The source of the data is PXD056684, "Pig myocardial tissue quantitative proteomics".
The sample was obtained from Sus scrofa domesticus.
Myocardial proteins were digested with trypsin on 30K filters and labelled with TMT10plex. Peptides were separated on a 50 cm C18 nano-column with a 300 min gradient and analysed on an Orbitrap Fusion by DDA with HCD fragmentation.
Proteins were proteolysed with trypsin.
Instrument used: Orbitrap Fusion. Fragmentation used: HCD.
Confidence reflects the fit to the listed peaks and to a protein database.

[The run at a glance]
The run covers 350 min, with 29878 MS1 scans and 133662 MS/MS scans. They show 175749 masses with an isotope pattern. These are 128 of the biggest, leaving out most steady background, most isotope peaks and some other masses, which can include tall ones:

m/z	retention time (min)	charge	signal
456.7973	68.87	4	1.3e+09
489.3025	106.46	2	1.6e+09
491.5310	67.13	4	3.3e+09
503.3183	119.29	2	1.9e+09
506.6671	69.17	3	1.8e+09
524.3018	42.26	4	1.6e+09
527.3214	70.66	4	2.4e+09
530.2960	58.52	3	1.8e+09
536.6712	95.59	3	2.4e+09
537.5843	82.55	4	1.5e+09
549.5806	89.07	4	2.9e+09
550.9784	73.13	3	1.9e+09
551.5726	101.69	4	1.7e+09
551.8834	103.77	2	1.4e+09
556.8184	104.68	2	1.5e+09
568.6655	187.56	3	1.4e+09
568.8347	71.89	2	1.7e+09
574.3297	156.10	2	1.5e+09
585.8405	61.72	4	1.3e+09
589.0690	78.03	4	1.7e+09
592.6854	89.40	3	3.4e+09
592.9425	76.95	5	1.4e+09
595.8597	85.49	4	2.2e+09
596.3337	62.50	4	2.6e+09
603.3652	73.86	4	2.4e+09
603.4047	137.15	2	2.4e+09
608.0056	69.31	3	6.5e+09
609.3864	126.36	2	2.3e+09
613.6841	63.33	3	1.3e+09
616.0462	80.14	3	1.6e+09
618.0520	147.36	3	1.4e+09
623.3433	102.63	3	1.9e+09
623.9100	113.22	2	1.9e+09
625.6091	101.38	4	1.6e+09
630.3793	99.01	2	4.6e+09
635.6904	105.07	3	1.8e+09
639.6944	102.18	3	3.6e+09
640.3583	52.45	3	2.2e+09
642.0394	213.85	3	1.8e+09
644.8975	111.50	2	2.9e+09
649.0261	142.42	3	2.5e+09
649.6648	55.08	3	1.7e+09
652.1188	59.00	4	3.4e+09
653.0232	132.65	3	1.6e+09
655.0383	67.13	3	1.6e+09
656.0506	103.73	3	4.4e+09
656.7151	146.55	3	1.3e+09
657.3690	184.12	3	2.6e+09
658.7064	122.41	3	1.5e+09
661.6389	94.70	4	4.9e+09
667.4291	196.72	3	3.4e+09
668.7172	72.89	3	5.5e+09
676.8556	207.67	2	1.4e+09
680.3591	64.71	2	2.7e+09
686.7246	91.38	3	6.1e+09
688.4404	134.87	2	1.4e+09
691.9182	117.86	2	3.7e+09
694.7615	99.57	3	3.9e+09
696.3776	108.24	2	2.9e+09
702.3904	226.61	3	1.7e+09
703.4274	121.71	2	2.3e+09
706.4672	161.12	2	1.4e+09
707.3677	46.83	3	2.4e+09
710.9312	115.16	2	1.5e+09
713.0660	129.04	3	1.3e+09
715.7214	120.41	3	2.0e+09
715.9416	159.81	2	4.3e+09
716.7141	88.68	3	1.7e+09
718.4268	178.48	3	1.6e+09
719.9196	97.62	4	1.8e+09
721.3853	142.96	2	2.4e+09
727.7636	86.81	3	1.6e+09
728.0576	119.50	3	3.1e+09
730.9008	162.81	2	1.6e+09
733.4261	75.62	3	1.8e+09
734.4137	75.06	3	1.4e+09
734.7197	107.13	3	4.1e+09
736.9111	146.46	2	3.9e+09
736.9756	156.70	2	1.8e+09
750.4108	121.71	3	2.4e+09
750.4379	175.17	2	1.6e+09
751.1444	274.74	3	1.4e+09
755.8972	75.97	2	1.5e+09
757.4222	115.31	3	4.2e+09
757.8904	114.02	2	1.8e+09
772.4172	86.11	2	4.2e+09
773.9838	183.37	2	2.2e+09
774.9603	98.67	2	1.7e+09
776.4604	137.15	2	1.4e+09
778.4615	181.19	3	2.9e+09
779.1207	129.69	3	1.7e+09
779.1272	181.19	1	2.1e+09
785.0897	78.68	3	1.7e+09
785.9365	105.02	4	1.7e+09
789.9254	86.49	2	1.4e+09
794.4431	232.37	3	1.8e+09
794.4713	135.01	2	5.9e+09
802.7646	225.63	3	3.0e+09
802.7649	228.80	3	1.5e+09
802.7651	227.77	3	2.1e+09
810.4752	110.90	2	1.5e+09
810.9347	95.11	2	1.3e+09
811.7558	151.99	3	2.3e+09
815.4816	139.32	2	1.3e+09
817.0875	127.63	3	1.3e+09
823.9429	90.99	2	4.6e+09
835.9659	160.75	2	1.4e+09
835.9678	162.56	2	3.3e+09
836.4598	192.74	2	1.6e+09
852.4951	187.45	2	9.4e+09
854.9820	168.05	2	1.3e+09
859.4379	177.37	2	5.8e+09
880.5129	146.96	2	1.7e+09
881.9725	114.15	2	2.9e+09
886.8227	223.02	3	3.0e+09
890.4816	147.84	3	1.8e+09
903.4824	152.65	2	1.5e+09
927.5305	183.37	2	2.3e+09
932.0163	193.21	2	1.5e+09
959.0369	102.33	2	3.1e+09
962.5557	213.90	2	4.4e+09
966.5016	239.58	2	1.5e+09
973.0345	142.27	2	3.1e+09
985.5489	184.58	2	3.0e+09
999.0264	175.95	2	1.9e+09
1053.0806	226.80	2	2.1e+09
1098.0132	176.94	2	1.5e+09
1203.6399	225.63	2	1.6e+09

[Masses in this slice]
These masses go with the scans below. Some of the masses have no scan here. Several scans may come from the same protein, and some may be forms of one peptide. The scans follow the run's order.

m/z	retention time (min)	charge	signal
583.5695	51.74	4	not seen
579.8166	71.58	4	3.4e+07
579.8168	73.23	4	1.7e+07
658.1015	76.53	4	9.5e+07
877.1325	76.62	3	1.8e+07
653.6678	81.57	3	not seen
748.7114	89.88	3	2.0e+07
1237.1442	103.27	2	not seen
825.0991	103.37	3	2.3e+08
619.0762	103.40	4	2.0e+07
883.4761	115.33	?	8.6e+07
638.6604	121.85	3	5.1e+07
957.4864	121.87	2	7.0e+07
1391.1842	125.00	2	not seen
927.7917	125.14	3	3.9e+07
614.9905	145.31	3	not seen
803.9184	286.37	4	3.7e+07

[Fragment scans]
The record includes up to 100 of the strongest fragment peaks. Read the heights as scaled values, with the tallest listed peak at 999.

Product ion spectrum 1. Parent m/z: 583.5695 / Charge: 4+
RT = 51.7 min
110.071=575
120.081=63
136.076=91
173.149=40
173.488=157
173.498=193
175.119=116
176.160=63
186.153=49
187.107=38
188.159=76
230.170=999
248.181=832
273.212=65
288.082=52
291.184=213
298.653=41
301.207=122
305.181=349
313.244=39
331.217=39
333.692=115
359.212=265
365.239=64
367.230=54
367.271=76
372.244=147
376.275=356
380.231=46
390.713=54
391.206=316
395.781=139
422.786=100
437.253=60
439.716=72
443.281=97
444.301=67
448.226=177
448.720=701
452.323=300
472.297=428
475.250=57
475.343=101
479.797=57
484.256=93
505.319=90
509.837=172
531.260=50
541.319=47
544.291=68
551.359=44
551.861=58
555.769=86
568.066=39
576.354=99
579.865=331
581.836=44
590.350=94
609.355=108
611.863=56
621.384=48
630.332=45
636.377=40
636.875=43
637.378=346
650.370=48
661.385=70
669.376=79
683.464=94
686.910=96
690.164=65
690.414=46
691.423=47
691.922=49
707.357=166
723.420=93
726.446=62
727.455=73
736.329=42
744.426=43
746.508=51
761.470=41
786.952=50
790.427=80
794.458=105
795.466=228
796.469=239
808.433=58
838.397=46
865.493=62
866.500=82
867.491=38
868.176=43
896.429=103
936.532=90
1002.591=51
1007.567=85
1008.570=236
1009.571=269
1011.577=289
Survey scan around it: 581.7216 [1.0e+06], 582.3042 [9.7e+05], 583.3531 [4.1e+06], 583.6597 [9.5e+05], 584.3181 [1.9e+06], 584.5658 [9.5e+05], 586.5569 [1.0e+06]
ID: [TMT6plex]-EIHGNDVDGM[Oxidation]DLGK[TMT6plex]K[TMT6plex] (prob. 0.99)
Peak labels:
- 230.170: whole tag
- 110.071: immonium H
- 472.297: b2
- 376.275: y1
- 305.181: b3++
- 637.378: y8-CH4SO++
- 579.865: y7-CH4SO++
- 452.323: y4++
- 359.212: b1
- 448.226: b6++
- 509.837: y5++
- 395.781: y3++
- 333.692: b4++
- 609.355: b3
- 669.376: y8++
- 367.271: y2++
- 439.716: b6-NH3++
- 444.301: a2
- 611.863: y7++
- 390.713: b5++
- 331.217: a1
Apparently also in the isolation window: [TMT6plex]-AAAFAEK[TMT6plex] [z=2] - b2 372.244, b3 443.281, y2 505.319, y3 576.354, b4 590.350, b5 661.385, y4 723.420, b6 790.427, y5 794.458, y6 865.493

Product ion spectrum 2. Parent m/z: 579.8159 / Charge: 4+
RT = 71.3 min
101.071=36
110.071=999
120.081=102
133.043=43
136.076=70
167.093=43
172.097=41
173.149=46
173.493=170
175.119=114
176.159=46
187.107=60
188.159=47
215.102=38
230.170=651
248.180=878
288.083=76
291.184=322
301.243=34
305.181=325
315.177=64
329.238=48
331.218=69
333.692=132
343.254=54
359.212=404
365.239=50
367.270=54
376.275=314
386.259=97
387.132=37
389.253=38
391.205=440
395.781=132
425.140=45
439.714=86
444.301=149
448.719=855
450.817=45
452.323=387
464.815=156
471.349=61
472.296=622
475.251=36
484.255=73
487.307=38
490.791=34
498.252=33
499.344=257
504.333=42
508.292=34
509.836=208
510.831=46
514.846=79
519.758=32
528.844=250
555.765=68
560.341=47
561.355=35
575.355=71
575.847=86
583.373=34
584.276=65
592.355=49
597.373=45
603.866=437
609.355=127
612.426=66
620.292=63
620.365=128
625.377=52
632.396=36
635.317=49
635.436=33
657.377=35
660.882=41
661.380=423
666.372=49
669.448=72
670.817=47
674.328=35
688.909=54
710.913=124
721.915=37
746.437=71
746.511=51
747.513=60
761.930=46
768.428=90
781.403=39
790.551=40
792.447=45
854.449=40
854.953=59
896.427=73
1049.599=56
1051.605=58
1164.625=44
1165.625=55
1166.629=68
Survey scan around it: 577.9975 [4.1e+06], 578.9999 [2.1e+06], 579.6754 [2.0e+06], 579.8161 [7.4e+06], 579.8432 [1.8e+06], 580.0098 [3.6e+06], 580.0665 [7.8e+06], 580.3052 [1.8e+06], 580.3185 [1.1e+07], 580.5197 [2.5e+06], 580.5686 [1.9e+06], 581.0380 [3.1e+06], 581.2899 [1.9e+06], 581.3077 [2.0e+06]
Compared with scan 1, the neutral mass is about 15.01 Da lighter. The peaks in common include scan 1's b3, b3++, b4++, y1, y2++, y3++, y4++ and y5++.
ID: [TMT6plex]-EIHGN[Deamidated]DVDGMDLGK[TMT6plex]K[TMT6plex] (prob. 0.99)
Peak labels:
- 110.071: immonium H
- 448.719: b6++
- 230.170: whole tag
- 472.296: b2
- 391.205: b5++
- 603.866: y7++
- 661.380: y8++
- 359.212: b1
- 452.323: y4++
- 305.181: b3++
- 376.275: y1
- 509.836: y5++
- 444.301: a2
- 395.781: y3++
- 333.692: b4++
- 609.355: b3
- 710.913: y9++
- 768.428: y10++
- 439.714: b6-H2O++
- 288.083: int GN[Deamidated]D
- 896.427: b6
- 575.355: y6++
- 331.218: a1
- 555.765: b8++
- 584.276: b9++
- 187.107: int DV-CO
- 854.953: y12++ M+1
- 367.270: y2++
- 666.372: b4
- 425.140: int HGN[Deamidated]D
- 790.551: y3
- 854.449: y12++
- 781.403: b5
- 215.102: int DV
- 498.252: b7++

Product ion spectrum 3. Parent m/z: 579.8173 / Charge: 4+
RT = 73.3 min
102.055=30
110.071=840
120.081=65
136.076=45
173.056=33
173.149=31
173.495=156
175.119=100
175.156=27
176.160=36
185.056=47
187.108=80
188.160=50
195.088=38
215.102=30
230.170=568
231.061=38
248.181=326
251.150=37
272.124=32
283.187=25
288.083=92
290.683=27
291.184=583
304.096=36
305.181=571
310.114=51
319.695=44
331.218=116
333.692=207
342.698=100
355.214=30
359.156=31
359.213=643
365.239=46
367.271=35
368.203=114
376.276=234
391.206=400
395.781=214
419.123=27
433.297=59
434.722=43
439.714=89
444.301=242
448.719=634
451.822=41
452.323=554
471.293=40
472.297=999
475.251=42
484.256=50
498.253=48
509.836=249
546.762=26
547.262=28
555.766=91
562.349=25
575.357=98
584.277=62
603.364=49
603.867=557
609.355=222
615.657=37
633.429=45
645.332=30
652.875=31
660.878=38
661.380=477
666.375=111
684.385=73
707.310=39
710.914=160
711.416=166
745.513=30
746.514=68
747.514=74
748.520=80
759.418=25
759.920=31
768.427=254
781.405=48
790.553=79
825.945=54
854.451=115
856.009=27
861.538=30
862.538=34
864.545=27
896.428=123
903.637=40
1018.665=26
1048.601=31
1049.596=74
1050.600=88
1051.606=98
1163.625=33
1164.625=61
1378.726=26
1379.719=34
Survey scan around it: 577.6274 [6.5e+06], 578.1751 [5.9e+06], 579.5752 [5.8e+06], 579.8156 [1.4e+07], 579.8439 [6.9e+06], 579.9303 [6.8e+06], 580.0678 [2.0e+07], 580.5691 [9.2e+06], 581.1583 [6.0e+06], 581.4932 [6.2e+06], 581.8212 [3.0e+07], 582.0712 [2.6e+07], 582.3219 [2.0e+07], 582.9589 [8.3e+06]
Same precursor as scan 2, but 2 min later. The peaks in common include scan 2's y4++, y5++, y6++, y7++, y8++, y9++, y10++ and y12++.
ID: [TMT6plex]-EIHGN[Deamidated]DVDGMDLGK[TMT6plex]K[TMT6plex] (prob. 0.99)
Peak labels:
- 472.297: b2
- 110.071: immonium H
- 359.213: b1
- 448.719: b6++
- 305.181: b3++
- 230.170: whole tag
- 603.867: y7++
- 452.323: y4++
- 661.380: y8++
- 391.206: b5++
- 768.427: y10++
- 509.836: y5++
- 444.301: a2
- 376.276: y1
- 609.355: b3
- 395.781: y3++
- 333.692: b4++
- 711.416: y9++ M+1
- 710.914: y9++
- 896.428: b6
- 331.218: a1
- 854.451: y12++
- 666.375: b4
- 575.357: y6++
- 288.083: int GN[Deamidated]D
- 555.766: b8++
- 439.714: b6-H2O++
- 187.108: int DV-CO
- 790.553: y3
- 584.277: b9++
- 825.945: y11++
- 310.114: int HGN[Deamidated]
- 781.405: b5
- 498.253: b7++
- 903.637: y4
- 707.310: b11++
- 231.061: int N[Deamidated]D
- 195.088: int HG
- 251.150: int IH
- 615.657: y13+++
- 304.096: int DGM
- 367.271: y2++
- 173.056: int GN[Deamidated]
- 272.124: int VDG
- 759.920: y10-NH3++
- 215.102: int DV
- 102.055: immonium E
- 547.262: b8-H2O++ M+1
- 419.123: int DGMD
- 1018.665: y5
- 546.762: b8-H2O++
- 759.418: y10-H2O++

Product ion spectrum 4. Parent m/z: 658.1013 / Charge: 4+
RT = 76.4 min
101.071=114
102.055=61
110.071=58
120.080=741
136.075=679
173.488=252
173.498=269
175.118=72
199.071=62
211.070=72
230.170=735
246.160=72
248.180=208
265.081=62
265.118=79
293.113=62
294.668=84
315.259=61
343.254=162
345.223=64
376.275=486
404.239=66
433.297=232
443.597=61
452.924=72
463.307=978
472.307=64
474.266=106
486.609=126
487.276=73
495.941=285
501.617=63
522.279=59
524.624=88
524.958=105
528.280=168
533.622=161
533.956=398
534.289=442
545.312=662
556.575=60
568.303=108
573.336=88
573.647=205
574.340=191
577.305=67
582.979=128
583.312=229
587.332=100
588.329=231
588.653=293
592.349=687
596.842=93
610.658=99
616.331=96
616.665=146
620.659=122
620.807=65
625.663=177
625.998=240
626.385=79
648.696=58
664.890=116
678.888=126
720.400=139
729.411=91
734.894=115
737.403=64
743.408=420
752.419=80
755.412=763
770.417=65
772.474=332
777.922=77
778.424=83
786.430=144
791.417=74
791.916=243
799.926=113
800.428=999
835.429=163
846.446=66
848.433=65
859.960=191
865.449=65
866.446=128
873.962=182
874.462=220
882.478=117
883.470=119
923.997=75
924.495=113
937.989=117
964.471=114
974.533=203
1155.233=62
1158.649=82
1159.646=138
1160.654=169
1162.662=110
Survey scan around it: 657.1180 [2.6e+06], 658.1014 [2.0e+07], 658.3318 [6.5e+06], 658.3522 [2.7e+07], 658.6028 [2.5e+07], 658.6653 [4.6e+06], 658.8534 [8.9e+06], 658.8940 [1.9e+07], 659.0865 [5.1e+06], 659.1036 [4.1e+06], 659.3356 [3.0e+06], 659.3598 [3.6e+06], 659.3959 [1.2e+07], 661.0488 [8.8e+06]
ID: [TMT6plex]-RSDK[TMT6plex]YTFENFQYESK[TMT6plex] (prob. 0.99)
Peak labels:
- 800.428: b9++
- 463.307: y2
- 755.412: y4
- 120.080: immonium F
- 230.170: whole tag
- 592.349: y3
- 136.075: immonium Y
- 376.275: y1
- 534.289: b9+++ M+1
- 743.408: b8++
- 533.956: b9+++
- 495.941: b8+++
- 791.916: b9-NH3++
- 625.998: b11+++ M+1
- 588.329: b3
- 583.312: b10+++ M+1
- 874.462: b10++ M+1
- 574.340: y3-H2O
- 873.962: b10++
- 625.663: b11+++
- 866.446: y5-NH3
- 582.979: b10+++
- 678.888: b7++
- 883.470: y5
- 937.989: b11++
- 734.894: b8-NH3++
- 101.071: immonium Q
- 596.842: b6-NH3++
- 294.668: b3++
- 265.118: int YT
- 791.417: b9-H2O++
- 452.924: b7+++
- 737.403: y4-H2O
- 293.113: int YE
- 102.055: immonium E

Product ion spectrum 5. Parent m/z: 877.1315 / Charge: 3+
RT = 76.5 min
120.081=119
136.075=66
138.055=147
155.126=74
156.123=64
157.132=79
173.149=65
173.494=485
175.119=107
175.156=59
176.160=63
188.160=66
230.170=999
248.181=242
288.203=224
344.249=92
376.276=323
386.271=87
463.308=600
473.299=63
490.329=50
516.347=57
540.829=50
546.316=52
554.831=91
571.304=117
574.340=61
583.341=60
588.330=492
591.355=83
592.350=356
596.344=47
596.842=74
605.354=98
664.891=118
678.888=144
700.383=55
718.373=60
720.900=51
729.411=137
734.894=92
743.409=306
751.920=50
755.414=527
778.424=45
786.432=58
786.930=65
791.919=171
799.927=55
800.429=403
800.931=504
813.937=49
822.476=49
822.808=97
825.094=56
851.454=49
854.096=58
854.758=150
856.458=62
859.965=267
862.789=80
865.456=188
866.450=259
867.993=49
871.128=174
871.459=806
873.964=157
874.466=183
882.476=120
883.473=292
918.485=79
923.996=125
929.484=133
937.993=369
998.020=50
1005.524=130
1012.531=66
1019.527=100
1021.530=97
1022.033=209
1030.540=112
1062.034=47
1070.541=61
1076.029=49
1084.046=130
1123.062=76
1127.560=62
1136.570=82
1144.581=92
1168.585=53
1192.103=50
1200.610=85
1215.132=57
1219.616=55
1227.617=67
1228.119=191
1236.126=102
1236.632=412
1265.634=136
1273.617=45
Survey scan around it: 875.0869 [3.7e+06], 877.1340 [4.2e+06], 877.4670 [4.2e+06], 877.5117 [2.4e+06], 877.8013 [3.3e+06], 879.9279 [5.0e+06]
Same neutral mass as scan 4, in a different charge state and at about the same time. Recurring here: scan 4's b9++, b10++, b11++, y1, y2, y3, y4 and y5.
ID: [TMT6plex]-RSDK[TMT6plex]YTFENFQYESK[TMT6plex] (prob. 0.99)
Peak labels:
- 230.170: whole tag
- 871.459: prec-NH3+++
- 463.308: y2
- 755.414: y4
- 800.931: b9++ M+1
- 588.330: b3
- 800.429: b9++
- 937.993: b11++
- 592.350: y3
- 376.276: y1
- 743.409: b8++
- 883.473: y5
- 866.450: y5-NH3
- 1022.033: y12++ M+1
- 865.456: y5-H2O
- 874.466: b10++ M+1
- 871.128: prec-H2O+++
- 791.919: b9-NH3++
- 873.964: b10++
- 678.888: b7++
- 929.484: b11-NH3++
- 1084.046: b13++
- 120.081: immonium F
- 571.304: b3-NH3
- 1030.540: y6
- 1019.527: b12++
- 605.354: b6++
- 1021.530: y12++
- 734.894: b8-NH3++
- 1144.581: y7
- 554.831: b5++
- 386.271: b1
- 596.842: b6-NH3++
- 1012.531: y6-H2O
- 136.075: immonium Y
- 473.299: b2
- 1127.560: b14++
- 1070.541: y13-NH3++
- 574.340: y3-H2O
- 546.316: b5-NH3++
- 596.344: b6-H2O++
- 1273.617: y8

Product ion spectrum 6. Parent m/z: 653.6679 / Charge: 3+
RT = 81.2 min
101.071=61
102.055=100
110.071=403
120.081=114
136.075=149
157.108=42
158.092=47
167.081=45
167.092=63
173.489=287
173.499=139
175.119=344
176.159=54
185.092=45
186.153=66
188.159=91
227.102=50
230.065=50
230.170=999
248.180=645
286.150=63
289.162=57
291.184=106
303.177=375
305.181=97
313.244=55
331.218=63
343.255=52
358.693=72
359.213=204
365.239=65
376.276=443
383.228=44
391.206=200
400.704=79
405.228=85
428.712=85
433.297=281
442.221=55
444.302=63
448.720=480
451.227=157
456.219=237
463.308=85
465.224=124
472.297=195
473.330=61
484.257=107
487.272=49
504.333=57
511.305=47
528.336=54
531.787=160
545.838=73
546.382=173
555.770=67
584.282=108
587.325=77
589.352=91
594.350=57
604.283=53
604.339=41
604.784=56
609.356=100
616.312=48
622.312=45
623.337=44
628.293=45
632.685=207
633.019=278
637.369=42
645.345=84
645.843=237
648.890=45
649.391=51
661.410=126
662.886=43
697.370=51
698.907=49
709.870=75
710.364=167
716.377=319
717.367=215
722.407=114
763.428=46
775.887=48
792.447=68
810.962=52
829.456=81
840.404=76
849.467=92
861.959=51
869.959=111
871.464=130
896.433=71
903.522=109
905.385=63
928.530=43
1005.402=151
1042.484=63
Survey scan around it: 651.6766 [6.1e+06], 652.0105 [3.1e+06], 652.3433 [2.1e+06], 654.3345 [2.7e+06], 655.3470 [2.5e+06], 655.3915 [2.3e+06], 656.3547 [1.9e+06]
Against scan 2, the neutral mass is about 357.25 Da lighter. Recurring here: that scan's b3, b3++, b5++, b6, b6++, b8++, b9++ and y1. Moved by the same mass: that scan's y3 to 433.297 (y2 here).
ID: [TMT6plex]-EIHGN[Deamidated]DVDGMDLGK[TMT6plex] (prob. 0.98)
Peak labels:
- 230.170: whole tag
- 448.720: b6++
- 376.276: y1
- 110.071: immonium H
- 433.297: y2
- 359.213: b1
- 391.206: b5++
- 472.297: b2
- 546.382: y3
- 661.410: y4
- 584.282: b9++
- 102.055: immonium E
- 609.356: b3
- 305.181: b3++
- 849.467: y6
- 896.433: b6
- 792.447: y5
- 555.770: b8++
- 331.218: a1
- 444.302: a2

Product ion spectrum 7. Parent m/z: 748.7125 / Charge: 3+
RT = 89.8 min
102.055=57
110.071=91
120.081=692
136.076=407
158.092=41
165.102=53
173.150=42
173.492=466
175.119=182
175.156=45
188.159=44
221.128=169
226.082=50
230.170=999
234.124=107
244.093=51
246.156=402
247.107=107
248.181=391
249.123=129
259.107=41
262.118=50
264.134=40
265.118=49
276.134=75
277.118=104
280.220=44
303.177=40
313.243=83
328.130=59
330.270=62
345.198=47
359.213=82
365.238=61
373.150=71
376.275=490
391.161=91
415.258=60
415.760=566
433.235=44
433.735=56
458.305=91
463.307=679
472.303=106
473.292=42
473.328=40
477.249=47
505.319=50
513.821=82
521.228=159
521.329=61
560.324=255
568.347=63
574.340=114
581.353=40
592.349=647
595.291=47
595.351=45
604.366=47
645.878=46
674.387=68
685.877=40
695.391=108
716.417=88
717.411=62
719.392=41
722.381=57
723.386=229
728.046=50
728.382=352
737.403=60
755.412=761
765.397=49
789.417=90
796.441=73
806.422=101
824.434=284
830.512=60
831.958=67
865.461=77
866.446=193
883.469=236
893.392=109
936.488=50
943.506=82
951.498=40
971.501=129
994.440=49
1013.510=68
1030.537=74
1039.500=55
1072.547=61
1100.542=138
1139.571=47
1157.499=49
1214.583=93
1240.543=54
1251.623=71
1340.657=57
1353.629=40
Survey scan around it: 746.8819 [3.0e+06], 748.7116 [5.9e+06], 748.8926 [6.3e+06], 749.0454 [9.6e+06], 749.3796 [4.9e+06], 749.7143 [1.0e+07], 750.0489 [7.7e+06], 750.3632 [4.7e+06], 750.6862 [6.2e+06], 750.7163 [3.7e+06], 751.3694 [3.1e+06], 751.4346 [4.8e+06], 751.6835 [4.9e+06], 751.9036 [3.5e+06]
Relative to scan 5, the neutral mass is about 385.26 Da lighter. The peaks in common include that scan's y1, y2, y3, y4, y5 and y6.
ID: SDK[TMT6plex]YTFENFQYESK[TMT6plex] (prob. 0.99)
Peak labels:
- 230.170: whole tag
- 755.412: y4
- 120.081: immonium F
- 463.307: y2
- 592.349: y3
- 376.275: y1
- 136.076: immonium Y
- 824.434: b5
- 560.324: b3
- 883.469: y5
- 723.386: b4
- 866.446: y5-NH3
- 221.128: int TF-CO
- 1100.542: b7
- 971.501: b6
- 249.123: int TF
- 574.340: y3-H2O
- 695.391: a4
- 247.107: int YT-H2O
- 234.124: int NF-CO
- 277.118: int FE
- 806.422: b5-H2O
- 1214.583: b8
- 391.161: int FEN
- 943.506: a6
- 865.461: y5-H2O
- 276.134: int FQ
- 1030.537: y6
- 796.441: a5
- 373.150: int FEN-H2O
- 1013.510: y6-NH3
- 1072.547: a7
- 521.329: int K[TMT6plex]Y
- 737.403: y4-H2O
- 102.055: immonium E
- 244.093: int EN
- 262.118: int NF
- 226.082: int EN-H2O
- 265.118: int YT
- 477.249: b6-H2O++
- 433.235: y5-H2O++
- 473.292: int DK[TMT6plex]
- 259.107: int FE-H2O

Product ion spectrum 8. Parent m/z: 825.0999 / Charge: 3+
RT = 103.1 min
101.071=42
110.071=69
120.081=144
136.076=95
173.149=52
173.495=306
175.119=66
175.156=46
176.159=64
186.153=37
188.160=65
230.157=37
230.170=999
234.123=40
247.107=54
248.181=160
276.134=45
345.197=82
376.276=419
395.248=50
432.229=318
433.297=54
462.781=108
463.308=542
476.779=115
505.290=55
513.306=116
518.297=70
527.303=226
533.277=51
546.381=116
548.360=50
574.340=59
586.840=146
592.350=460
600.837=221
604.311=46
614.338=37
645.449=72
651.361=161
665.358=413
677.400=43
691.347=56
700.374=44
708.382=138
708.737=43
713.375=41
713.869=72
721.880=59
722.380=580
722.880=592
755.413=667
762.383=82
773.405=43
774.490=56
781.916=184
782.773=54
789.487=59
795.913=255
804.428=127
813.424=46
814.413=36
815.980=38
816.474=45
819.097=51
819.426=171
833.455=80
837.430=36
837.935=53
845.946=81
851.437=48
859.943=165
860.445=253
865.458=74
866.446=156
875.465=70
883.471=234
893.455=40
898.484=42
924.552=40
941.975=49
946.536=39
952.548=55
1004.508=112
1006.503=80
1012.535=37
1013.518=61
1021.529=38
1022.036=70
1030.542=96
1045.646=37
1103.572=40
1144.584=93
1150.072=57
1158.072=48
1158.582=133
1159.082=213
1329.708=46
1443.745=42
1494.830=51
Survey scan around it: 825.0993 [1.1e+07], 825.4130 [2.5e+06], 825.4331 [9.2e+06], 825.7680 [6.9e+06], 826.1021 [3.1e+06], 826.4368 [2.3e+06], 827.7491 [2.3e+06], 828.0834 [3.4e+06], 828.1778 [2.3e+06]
Against scan 7, this peptide measures about 229.16 Da heavier. Shared peaks include scan 7's y1, y2, y3, y4, y5 and y6. Moved by the same mass: scan 7's b3 to 789.487, b4 to 952.548, b7 to 1329.708, b8 to 1443.745.
ID: [TMT6plex]-SDK[TMT6plex]YTFENFQYESK[TMT6plex] (prob. 0.99)
Peak labels:
- 230.170: whole tag
- 755.413: y4
- 722.880: b8++ M+1
- 722.380: b8++
- 463.308: y2
- 592.350: y3
- 376.276: y1
- 665.358: b7++
- 432.229: b2
- 795.913: b9++
- 860.445: b10++ M+1
- 883.471: y5
- 527.303: b5++
- 600.837: b6++
- 819.426: prec-NH3+++
- 859.943: b10++
- 866.446: y5-NH3
- 120.081: immonium F
- 476.779: b4++
- 1030.542: y6
- 136.076: immonium Y
- 1144.584: y7
- 865.458: y5-H2O
- 713.869: b8-NH3++
- 518.297: b5-H2O++
- 1022.036: y12++ M+1
- 1013.518: y6-NH3
- 574.340: y3-H2O
- 789.487: b3
- 952.548: b4
- 819.097: prec-H2O+++
- 395.248: b3++
- 851.437: b10-NH3++
- 1329.708: b7
- 276.134: int FQ
- 101.071: immonium Q
- 1443.745: b8
- 713.375: b8-H2O++
- 924.552: a4
- 1021.529: y12++
- 1012.535: y6-H2O

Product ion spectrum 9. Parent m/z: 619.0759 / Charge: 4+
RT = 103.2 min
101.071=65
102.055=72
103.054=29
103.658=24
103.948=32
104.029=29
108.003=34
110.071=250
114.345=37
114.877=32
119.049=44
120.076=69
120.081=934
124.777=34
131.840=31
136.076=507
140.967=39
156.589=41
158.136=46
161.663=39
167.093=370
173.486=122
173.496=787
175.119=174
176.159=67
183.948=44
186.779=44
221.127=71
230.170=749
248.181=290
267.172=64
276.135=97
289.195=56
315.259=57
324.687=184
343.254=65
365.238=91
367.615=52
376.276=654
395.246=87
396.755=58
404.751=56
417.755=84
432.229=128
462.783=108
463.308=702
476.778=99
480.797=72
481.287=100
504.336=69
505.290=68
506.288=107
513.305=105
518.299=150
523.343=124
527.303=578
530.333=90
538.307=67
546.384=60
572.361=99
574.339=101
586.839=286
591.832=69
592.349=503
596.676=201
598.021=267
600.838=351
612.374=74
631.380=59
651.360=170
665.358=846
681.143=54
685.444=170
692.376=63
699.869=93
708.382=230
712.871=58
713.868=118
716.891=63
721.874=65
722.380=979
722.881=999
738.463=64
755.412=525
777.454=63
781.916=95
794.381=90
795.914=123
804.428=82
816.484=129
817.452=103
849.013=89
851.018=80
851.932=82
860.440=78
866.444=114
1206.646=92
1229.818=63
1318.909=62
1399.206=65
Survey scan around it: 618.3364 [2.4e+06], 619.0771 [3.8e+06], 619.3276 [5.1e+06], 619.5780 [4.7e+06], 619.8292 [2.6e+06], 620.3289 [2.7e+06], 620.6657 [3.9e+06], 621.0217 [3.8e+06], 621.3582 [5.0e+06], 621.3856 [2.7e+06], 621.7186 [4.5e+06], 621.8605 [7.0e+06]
The same neutral mass as scan 8, at another charge and at about the same time. Shared peaks include that scan's b6++, b7++, b8++, b9++, y1, y2, y3 and y4.
ID: [TMT6plex]-SDK[TMT6plex]YTFENFQYESK[TMT6plex] (prob. 0.99)
Peak labels:
- 722.881: b8++ M+1
- 722.380: b8++
- 120.081: immonium F
- 665.358: b7++
- 230.170: whole tag
- 463.308: y2
- 376.276: y1
- 527.303: b5++
- 755.412: y4
- 136.076: immonium Y
- 592.349: y3
- 600.838: b6++
- 518.299: b5-H2O++
- 432.229: b2
- 795.914: b9++
- 713.868: b8-NH3++
- 866.444: y5-NH3
- 574.339: y3-H2O
- 476.778: b4++
- 276.135: int FQ
- 395.246: b3++
- 102.055: immonium E
- 591.832: b6-H2O++
- 101.071: immonium Q

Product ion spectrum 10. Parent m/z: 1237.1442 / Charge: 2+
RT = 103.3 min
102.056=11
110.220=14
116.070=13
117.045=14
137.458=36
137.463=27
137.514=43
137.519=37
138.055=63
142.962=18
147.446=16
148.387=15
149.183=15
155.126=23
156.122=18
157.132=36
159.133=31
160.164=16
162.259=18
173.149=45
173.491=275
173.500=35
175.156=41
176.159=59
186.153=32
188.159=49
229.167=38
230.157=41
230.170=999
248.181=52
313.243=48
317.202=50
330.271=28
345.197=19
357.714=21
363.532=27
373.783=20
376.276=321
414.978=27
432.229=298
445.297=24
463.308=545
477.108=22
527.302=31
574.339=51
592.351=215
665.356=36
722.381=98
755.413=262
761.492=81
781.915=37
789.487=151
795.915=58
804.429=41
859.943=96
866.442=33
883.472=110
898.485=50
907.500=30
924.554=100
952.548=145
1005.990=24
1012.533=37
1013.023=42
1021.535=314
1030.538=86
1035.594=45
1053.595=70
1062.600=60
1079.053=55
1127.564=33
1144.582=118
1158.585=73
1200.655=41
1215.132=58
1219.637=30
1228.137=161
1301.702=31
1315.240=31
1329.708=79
The same neutral mass as scan 9, at another charge and at about the same time. The peaks in common include scan 9's b2, b7++, b8++, b9++, y1, y2, y3 and y4.
ID: [TMT6plex]-SDK[TMT6plex]YTFENFQYESK[TMT6plex] (prob. 0.99)
Peak labels:
- 230.170: whole tag
- 463.308: y2
- 376.276: y1
- 1021.535: y12++
- 432.229: b2
- 755.413: y4
- 592.351: y3
- 1228.137: prec-H2O++
- 789.487: b3
- 952.548: b4
- 1144.582: y7
- 883.472: y5
- 924.554: a4
- 722.381: b8++
- 859.943: b10++
- 1030.538: y6
- 761.492: a3
- 1329.708: b7
- 1053.595: b5
- 795.915: b9++
- 1079.053: y13++
- 574.339: y3-H2O
- 317.202: b1
- 1035.594: b5-H2O
- 1013.023: y12-NH3++
- 1200.655: b6
- 1012.533: y6-H2O
- 665.356: b7++
- 1127.564: y7-NH3
- 866.442: y5-NH3
- 445.297: y2-H2O
- 1005.990: b12++
- 102.056: immonium E

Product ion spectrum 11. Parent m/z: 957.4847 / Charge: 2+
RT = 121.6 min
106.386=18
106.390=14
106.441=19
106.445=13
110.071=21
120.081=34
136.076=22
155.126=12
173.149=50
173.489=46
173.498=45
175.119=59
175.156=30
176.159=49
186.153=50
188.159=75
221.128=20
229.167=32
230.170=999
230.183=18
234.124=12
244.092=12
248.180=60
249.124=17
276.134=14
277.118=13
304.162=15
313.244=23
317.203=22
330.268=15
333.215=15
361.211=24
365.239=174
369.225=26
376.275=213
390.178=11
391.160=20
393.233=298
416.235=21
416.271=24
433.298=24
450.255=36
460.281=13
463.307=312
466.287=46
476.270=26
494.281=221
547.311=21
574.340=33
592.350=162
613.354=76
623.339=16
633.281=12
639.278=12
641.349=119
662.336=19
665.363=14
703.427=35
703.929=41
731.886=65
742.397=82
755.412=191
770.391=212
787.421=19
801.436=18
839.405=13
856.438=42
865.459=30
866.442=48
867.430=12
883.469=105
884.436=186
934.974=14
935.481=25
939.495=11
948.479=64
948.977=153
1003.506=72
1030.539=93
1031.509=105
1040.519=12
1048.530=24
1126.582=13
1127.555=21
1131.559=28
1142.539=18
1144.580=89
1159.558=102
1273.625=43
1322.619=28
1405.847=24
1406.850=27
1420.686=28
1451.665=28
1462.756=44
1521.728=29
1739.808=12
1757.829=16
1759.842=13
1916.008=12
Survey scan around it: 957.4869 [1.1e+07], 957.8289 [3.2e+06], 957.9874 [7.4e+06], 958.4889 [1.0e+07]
Compared with scan 7, this peptide measures about 330.16 Da lighter. The peaks in common include that scan's y1, y2, y3, y4, y5 and y6. Moved by the same mass: scan 7's b4 to 393.233 (b1 here), b5 to 494.281 (b2 here), b6 to 641.349 (b3 here), b7 to 770.391 (b4 here), b8 to 884.436 (b5 here).
ID: [TMT6plex]-YTFENFQYESK[TMT6plex] (prob. 0.99)
Peak labels:
- 230.170: whole tag
- 463.307: y2
- 393.233: b1
- 494.281: b2
- 376.275: y1
- 770.391: b4
- 755.412: y4
- 884.436: b5
- 365.239: a1
- 592.350: y3
- 948.977: prec-NH3++
- 641.349: b3
- 1031.509: b6
- 883.469: y5
- 1159.558: b7
- 1030.539: y6
- 1144.580: y7
- 742.397: a4
- 613.354: a3
- 1003.506: a6
- 948.479: prec-H2O++
- 866.442: y5-NH3
- 466.287: a2
- 1273.625: y8
- 856.438: a5
- 120.081: immonium F
- 574.340: y3-H2O
- 865.459: y5-H2O
- 1521.728: y10
- 1131.559: a7
- 1322.619: b8
- 1420.686: y9
- 1451.665: b9
- 476.270: b2-H2O
- 136.076: immonium Y
- 1127.555: y7-NH3
- 391.160: int FEN
- 221.128: int TF-CO
- 1142.539: b7-NH3
- 249.124: int TF
- 623.339: b3-H2O
- 276.134: int FQ
- 277.118: int FE
- 244.092: int EN
- 390.178: int NFQ

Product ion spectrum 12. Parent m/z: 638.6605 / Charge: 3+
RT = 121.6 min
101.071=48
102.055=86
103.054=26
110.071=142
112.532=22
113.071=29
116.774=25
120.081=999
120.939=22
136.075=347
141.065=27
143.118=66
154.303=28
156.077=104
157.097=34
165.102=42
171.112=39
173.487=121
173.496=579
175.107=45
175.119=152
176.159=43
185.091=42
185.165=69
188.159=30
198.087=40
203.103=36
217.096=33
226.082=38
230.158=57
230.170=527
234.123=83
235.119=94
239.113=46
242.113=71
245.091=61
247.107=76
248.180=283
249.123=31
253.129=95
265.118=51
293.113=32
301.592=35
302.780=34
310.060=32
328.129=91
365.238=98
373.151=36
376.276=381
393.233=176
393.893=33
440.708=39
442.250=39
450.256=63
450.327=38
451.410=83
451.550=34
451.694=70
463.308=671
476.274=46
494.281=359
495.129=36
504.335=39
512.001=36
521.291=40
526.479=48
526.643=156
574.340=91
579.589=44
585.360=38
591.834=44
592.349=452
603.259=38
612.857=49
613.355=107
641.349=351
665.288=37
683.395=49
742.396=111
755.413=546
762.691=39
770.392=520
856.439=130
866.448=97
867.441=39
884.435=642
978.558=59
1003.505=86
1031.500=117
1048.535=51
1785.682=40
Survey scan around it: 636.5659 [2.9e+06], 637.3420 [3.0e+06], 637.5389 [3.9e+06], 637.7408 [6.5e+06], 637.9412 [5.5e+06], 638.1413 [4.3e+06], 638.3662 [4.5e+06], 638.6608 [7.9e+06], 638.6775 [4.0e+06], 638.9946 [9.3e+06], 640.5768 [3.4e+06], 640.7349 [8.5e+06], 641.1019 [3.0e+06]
The same neutral mass as scan 11, at another charge and at about the same time. Shared peaks include scan 11's b3, b4, b5, b6, y1, y2, y3 and y4.
ID: [TMT6plex]-YTFENFQYESK[TMT6plex] (prob. 0.99)
Peak labels:
- 120.081: immonium F
- 463.308: y2
- 884.435: b5
- 755.413: y4
- 230.170: whole tag
- 770.392: b4
- 592.349: y3
- 376.276: y1
- 494.281: b2
- 641.349: b3
- 136.075: immonium Y
- 393.233: b1
- 856.439: a5
- 1031.500: b6
- 742.396: a4
- 613.355: a3
- 365.238: a1
- 866.448: y5-NH3
- 574.340: y3-H2O
- 1003.505: a6
- 102.055: immonium E
- 265.118: int YE-CO
- 101.071: immonium Q
- 476.274: b2-H2O
- 293.113: int YE
- 249.123: int TF

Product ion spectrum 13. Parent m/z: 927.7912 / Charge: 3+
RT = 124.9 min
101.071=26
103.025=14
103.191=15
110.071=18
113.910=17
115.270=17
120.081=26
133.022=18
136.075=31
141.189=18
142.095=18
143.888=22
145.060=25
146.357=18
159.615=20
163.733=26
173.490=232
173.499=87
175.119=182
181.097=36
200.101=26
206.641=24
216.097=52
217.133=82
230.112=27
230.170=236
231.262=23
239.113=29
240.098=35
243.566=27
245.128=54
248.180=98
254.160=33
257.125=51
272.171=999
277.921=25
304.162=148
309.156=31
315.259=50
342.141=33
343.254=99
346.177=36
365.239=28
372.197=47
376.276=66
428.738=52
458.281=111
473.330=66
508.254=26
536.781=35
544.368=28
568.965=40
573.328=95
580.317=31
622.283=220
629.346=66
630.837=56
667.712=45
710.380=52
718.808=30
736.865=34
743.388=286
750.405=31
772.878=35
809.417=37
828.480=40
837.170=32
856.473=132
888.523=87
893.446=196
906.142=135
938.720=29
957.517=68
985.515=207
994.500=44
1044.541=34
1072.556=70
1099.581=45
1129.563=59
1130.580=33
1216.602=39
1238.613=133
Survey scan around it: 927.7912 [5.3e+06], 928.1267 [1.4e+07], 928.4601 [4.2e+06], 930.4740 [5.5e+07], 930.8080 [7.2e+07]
ID: [TMT6plex]-LDGNNLESGSQQAPFTPPNTPDPR (prob. 0.99)
Peak labels:
- 272.171: y2
- 743.388: b5
- 230.170: whole tag
- 622.283: int PPNTPD
- 985.515: b7
- 893.446: y8
- 175.119: y1
- 1238.613: y11
- 856.473: b6
- 458.281: b2
- 343.254: b1
- 217.133: int PF-CO
- 1072.556: b8
- 957.517: a7
- 629.346: b4
- 1129.563: b9
- 245.128: int PF
- 216.097: int SQ
- 257.125: int QQ
- 315.259: a1
- 994.500: y9
- 828.480: a6
- 1216.602: b10
- 346.177: int PFT
- 254.160: y2-H2O
- 309.156: int PPN
- 101.071: immonium Q
- 120.081: immonium F
- 200.101: int QA
- 145.060: int SG

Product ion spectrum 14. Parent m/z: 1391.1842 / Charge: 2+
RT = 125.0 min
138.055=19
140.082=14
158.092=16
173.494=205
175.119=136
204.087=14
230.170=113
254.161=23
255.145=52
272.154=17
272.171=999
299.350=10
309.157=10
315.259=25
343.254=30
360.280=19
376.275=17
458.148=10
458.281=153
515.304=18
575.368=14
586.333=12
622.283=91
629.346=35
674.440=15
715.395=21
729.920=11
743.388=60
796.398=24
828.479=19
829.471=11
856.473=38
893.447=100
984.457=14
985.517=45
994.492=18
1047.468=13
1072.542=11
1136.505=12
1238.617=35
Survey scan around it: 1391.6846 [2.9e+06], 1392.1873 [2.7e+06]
Same neutral mass as scan 13, in a different charge state and at about the same time. Recurring here: that scan's b6, b7, b8, y1, y2, y8, y9 and y11.
ID: [TMT6plex]-LDGNNLESGSQQAPFTPPNTPDPR (prob. 0.99)
Peak labels:
- 272.171: y2
- 458.281: b2
- 175.119: y1
- 230.170: whole tag
- 893.447: y8
- 622.283: int PPNTPD
- 743.388: b5
- 255.145: y2-NH3
- 985.517: b7
- 856.473: b6
- 629.346: b4
- 1238.617: y11
- 343.254: b1
- 315.259: a1
- 796.398: y7
- 254.161: y2-H2O
- 715.395: a5
- 828.479: a6
- 994.492: y9
- 515.304: b3
- 158.092: y1-NH3
- 1072.542: b8
- 309.157: int PPN

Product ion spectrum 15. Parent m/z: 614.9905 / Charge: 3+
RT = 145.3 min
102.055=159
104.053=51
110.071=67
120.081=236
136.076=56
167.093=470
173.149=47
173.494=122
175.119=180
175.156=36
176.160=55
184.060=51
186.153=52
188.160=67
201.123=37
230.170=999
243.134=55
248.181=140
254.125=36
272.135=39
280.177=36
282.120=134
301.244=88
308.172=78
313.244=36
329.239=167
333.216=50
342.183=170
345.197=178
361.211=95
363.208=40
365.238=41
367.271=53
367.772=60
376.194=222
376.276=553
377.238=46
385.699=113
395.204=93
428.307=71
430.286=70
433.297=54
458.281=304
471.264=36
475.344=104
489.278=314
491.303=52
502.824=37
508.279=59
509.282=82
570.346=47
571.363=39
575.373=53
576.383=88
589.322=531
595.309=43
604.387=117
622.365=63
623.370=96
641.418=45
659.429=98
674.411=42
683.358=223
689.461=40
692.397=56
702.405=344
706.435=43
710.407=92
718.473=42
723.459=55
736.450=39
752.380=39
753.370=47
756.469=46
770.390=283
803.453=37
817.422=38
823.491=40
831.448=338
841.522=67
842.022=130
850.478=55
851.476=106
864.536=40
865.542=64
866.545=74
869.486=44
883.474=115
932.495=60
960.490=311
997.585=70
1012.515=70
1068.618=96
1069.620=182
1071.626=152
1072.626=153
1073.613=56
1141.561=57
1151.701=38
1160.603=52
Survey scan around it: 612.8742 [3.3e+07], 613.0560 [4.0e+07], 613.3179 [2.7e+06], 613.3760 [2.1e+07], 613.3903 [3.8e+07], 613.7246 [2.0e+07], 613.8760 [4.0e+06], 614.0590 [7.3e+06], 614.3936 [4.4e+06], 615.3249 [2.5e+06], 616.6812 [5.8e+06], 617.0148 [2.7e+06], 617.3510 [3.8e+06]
ID: [TMT6plex]-DIMLEELSH[Carbamidomethyl]LSNR (prob. 0.90)
Peak labels:
- 230.170: whole tag
- 589.322: b3
- 702.405: b4
- 831.448: b5
- 489.278: y4
- 960.490: b6
- 458.281: b2
- 770.390: y6
- 683.358: y5
- 376.194: y3
- 175.119: y1
- 345.197: b1
- 342.183: y5++
- 102.055: immonium E
- 883.474: y7
- 385.699: y6++
- 395.204: int LSH[Carbamidomethyl]
- 430.286: a2
- 1012.515: y8
- 110.071: immonium H
- 932.495: a6
- 1141.561: y9
- 1160.603: b8
- 104.053: immonium M
- 753.370: y6-NH3
- 674.411: a4
- 272.135: y2-NH3
- 752.380: y6-H2O
- 803.453: a5
- 471.264: y4-H2O

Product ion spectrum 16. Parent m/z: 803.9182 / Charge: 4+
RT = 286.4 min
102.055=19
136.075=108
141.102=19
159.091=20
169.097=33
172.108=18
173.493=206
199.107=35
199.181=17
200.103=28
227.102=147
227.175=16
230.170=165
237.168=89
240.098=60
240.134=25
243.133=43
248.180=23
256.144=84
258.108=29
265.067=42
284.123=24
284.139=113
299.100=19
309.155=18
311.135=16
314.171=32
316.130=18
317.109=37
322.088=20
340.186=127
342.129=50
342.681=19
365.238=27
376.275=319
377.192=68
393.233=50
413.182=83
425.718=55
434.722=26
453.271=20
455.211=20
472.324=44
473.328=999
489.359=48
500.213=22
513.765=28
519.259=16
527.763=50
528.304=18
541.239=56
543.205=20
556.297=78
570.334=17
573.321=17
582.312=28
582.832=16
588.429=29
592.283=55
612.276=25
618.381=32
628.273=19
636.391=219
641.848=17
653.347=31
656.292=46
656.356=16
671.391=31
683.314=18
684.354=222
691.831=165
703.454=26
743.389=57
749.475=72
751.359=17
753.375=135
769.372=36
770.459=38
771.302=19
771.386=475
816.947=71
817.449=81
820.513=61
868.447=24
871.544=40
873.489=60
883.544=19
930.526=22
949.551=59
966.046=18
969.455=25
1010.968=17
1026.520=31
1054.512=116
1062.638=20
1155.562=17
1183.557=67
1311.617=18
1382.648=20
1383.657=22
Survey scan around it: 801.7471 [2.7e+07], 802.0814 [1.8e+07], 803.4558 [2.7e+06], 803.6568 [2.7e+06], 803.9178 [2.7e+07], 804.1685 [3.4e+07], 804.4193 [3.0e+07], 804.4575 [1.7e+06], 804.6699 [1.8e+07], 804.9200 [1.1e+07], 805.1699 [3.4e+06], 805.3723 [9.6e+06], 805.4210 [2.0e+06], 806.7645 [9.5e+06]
ID: [TMT6plex]-YYQSPWEQAISNDPELLEALYPK[TMT6plex] (prob. 0.99)
Peak labels:
- 473.328: y2
- 771.386: b4
- 376.275: y1
- 684.354: b3
- 636.391: y3
- 230.170: whole tag
- 227.102: int PE
- 753.375: b4-H2O
- 340.186: int PEL
- 1054.512: b6
- 284.139: int PW
- 136.075: immonium Y
- 237.168: y2++
- 256.144: int PW-CO
- 413.182: int PWE
- 556.297: b2
- 749.475: y4
- 1183.557: b7
- 820.513: y5
- 240.098: int EQ-H2O
- 949.551: y6
- 743.389: a4
- 541.239: int PWEQ
- 342.129: int DPE
- 393.233: b1
- 243.133: int EL
- 317.109: int SND
- 199.107: int PE-CO
- 314.171: int LEA
- 618.381: y3-H2O
- 1026.520: a6
- 653.347: int PELLEA
- 258.108: int EQ
- 582.312: int PELLE
- 200.103: int QA
- 365.238: a1
- 612.276: int PWEQA
- 868.447: b5
- 1383.657: b9 M+1
- 500.213: int SPWE
- 1062.638: y7
- 455.211: int DPEL
- 159.091: immonium W
- 453.271: int PELL
- 1382.648: b9
- 299.100: int SND-H2O
- 102.055: immonium E
- 316.130: int WE
- 172.108: int QA-CO
- 528.304: a2
- 1311.617: b8
- 1155.562: a7
- 199.181: int LL-CO
- 227.175: int LL
- 656.356: a3

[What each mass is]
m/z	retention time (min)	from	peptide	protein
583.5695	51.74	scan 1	[TMT6plex]-EIHGNDVDGM[Oxidation]DLGK[TMT6plex]K[TMT6plex]	Myozenin 2 (A0A4X1V397)
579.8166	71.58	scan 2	[TMT6plex]-EIHGN[Deamidated]DVDGMDLGK[TMT6plex]K[TMT6plex]	Myozenin 2 (A0A4X1V397)
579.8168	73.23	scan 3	[TMT6plex]-EIHGN[Deamidated]DVDGMDLGK[TMT6plex]K[TMT6plex]	Myozenin 2 (A0A4X1V397)
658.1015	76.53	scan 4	[TMT6plex]-RSDK[TMT6plex]YTFENFQYESK[TMT6plex]	Myozenin 2 (A0A4X1V397)
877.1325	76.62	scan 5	[TMT6plex]-RSDK[TMT6plex]YTFENFQYESK[TMT6plex]	Myozenin 2 (A0A4X1V397)
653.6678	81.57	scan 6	[TMT6plex]-EIHGN[Deamidated]DVDGMDLGK[TMT6plex]	Myozenin 2 (A0A4X1V397)
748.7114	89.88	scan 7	SDK[TMT6plex]YTFENFQYESK[TMT6plex]	Myozenin 2 (A0A4X1V397)
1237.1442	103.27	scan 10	[TMT6plex]-SDK[TMT6plex]YTFENFQYESK[TMT6plex]	Myozenin 2 (A0A4X1V397)
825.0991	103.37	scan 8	[TMT6plex]-SDK[TMT6plex]YTFENFQYESK[TMT6plex]	Myozenin 2 (A0A4X1V397)
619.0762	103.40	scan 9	[TMT6plex]-SDK[TMT6plex]YTFENFQYESK[TMT6plex]	Myozenin 2 (A0A4X1V397)
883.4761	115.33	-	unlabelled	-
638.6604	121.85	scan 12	[TMT6plex]-YTFENFQYESK[TMT6plex]	Myozenin 2 (A0A4X1V397)
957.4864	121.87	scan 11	[TMT6plex]-YTFENFQYESK[TMT6plex]	Myozenin 2 (A0A4X1V397)
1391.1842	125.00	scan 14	[TMT6plex]-LDGNNLESGSQQAPFTPPNTPDPR	Myozenin 2 (A0A4X1V397)
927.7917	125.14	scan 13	[TMT6plex]-LDGNNLESGSQQAPFTPPNTPDPR	Myozenin 2 (A0A4X1V397)
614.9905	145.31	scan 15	[TMT6plex]-DIMLEELSH[Carbamidomethyl]LSNR	Myozenin 2 (A0A4X1V397)
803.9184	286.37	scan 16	[TMT6plex]-YYQSPWEQAISNDPELLEALYPK[TMT6plex]	Myozenin 2 (A0A4X1V397)

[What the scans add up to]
- Scans 1, 2, 3, 4, 5, 6, 7, 8, 9, 10, 11, 12, 13, 14, 15 and 16: 8 peptides of Myozenin 2 (A0A4X1V397). These scans cover residues 21-35, 41-53, 64-78, 103-126 and 158-180 of its 275 residues.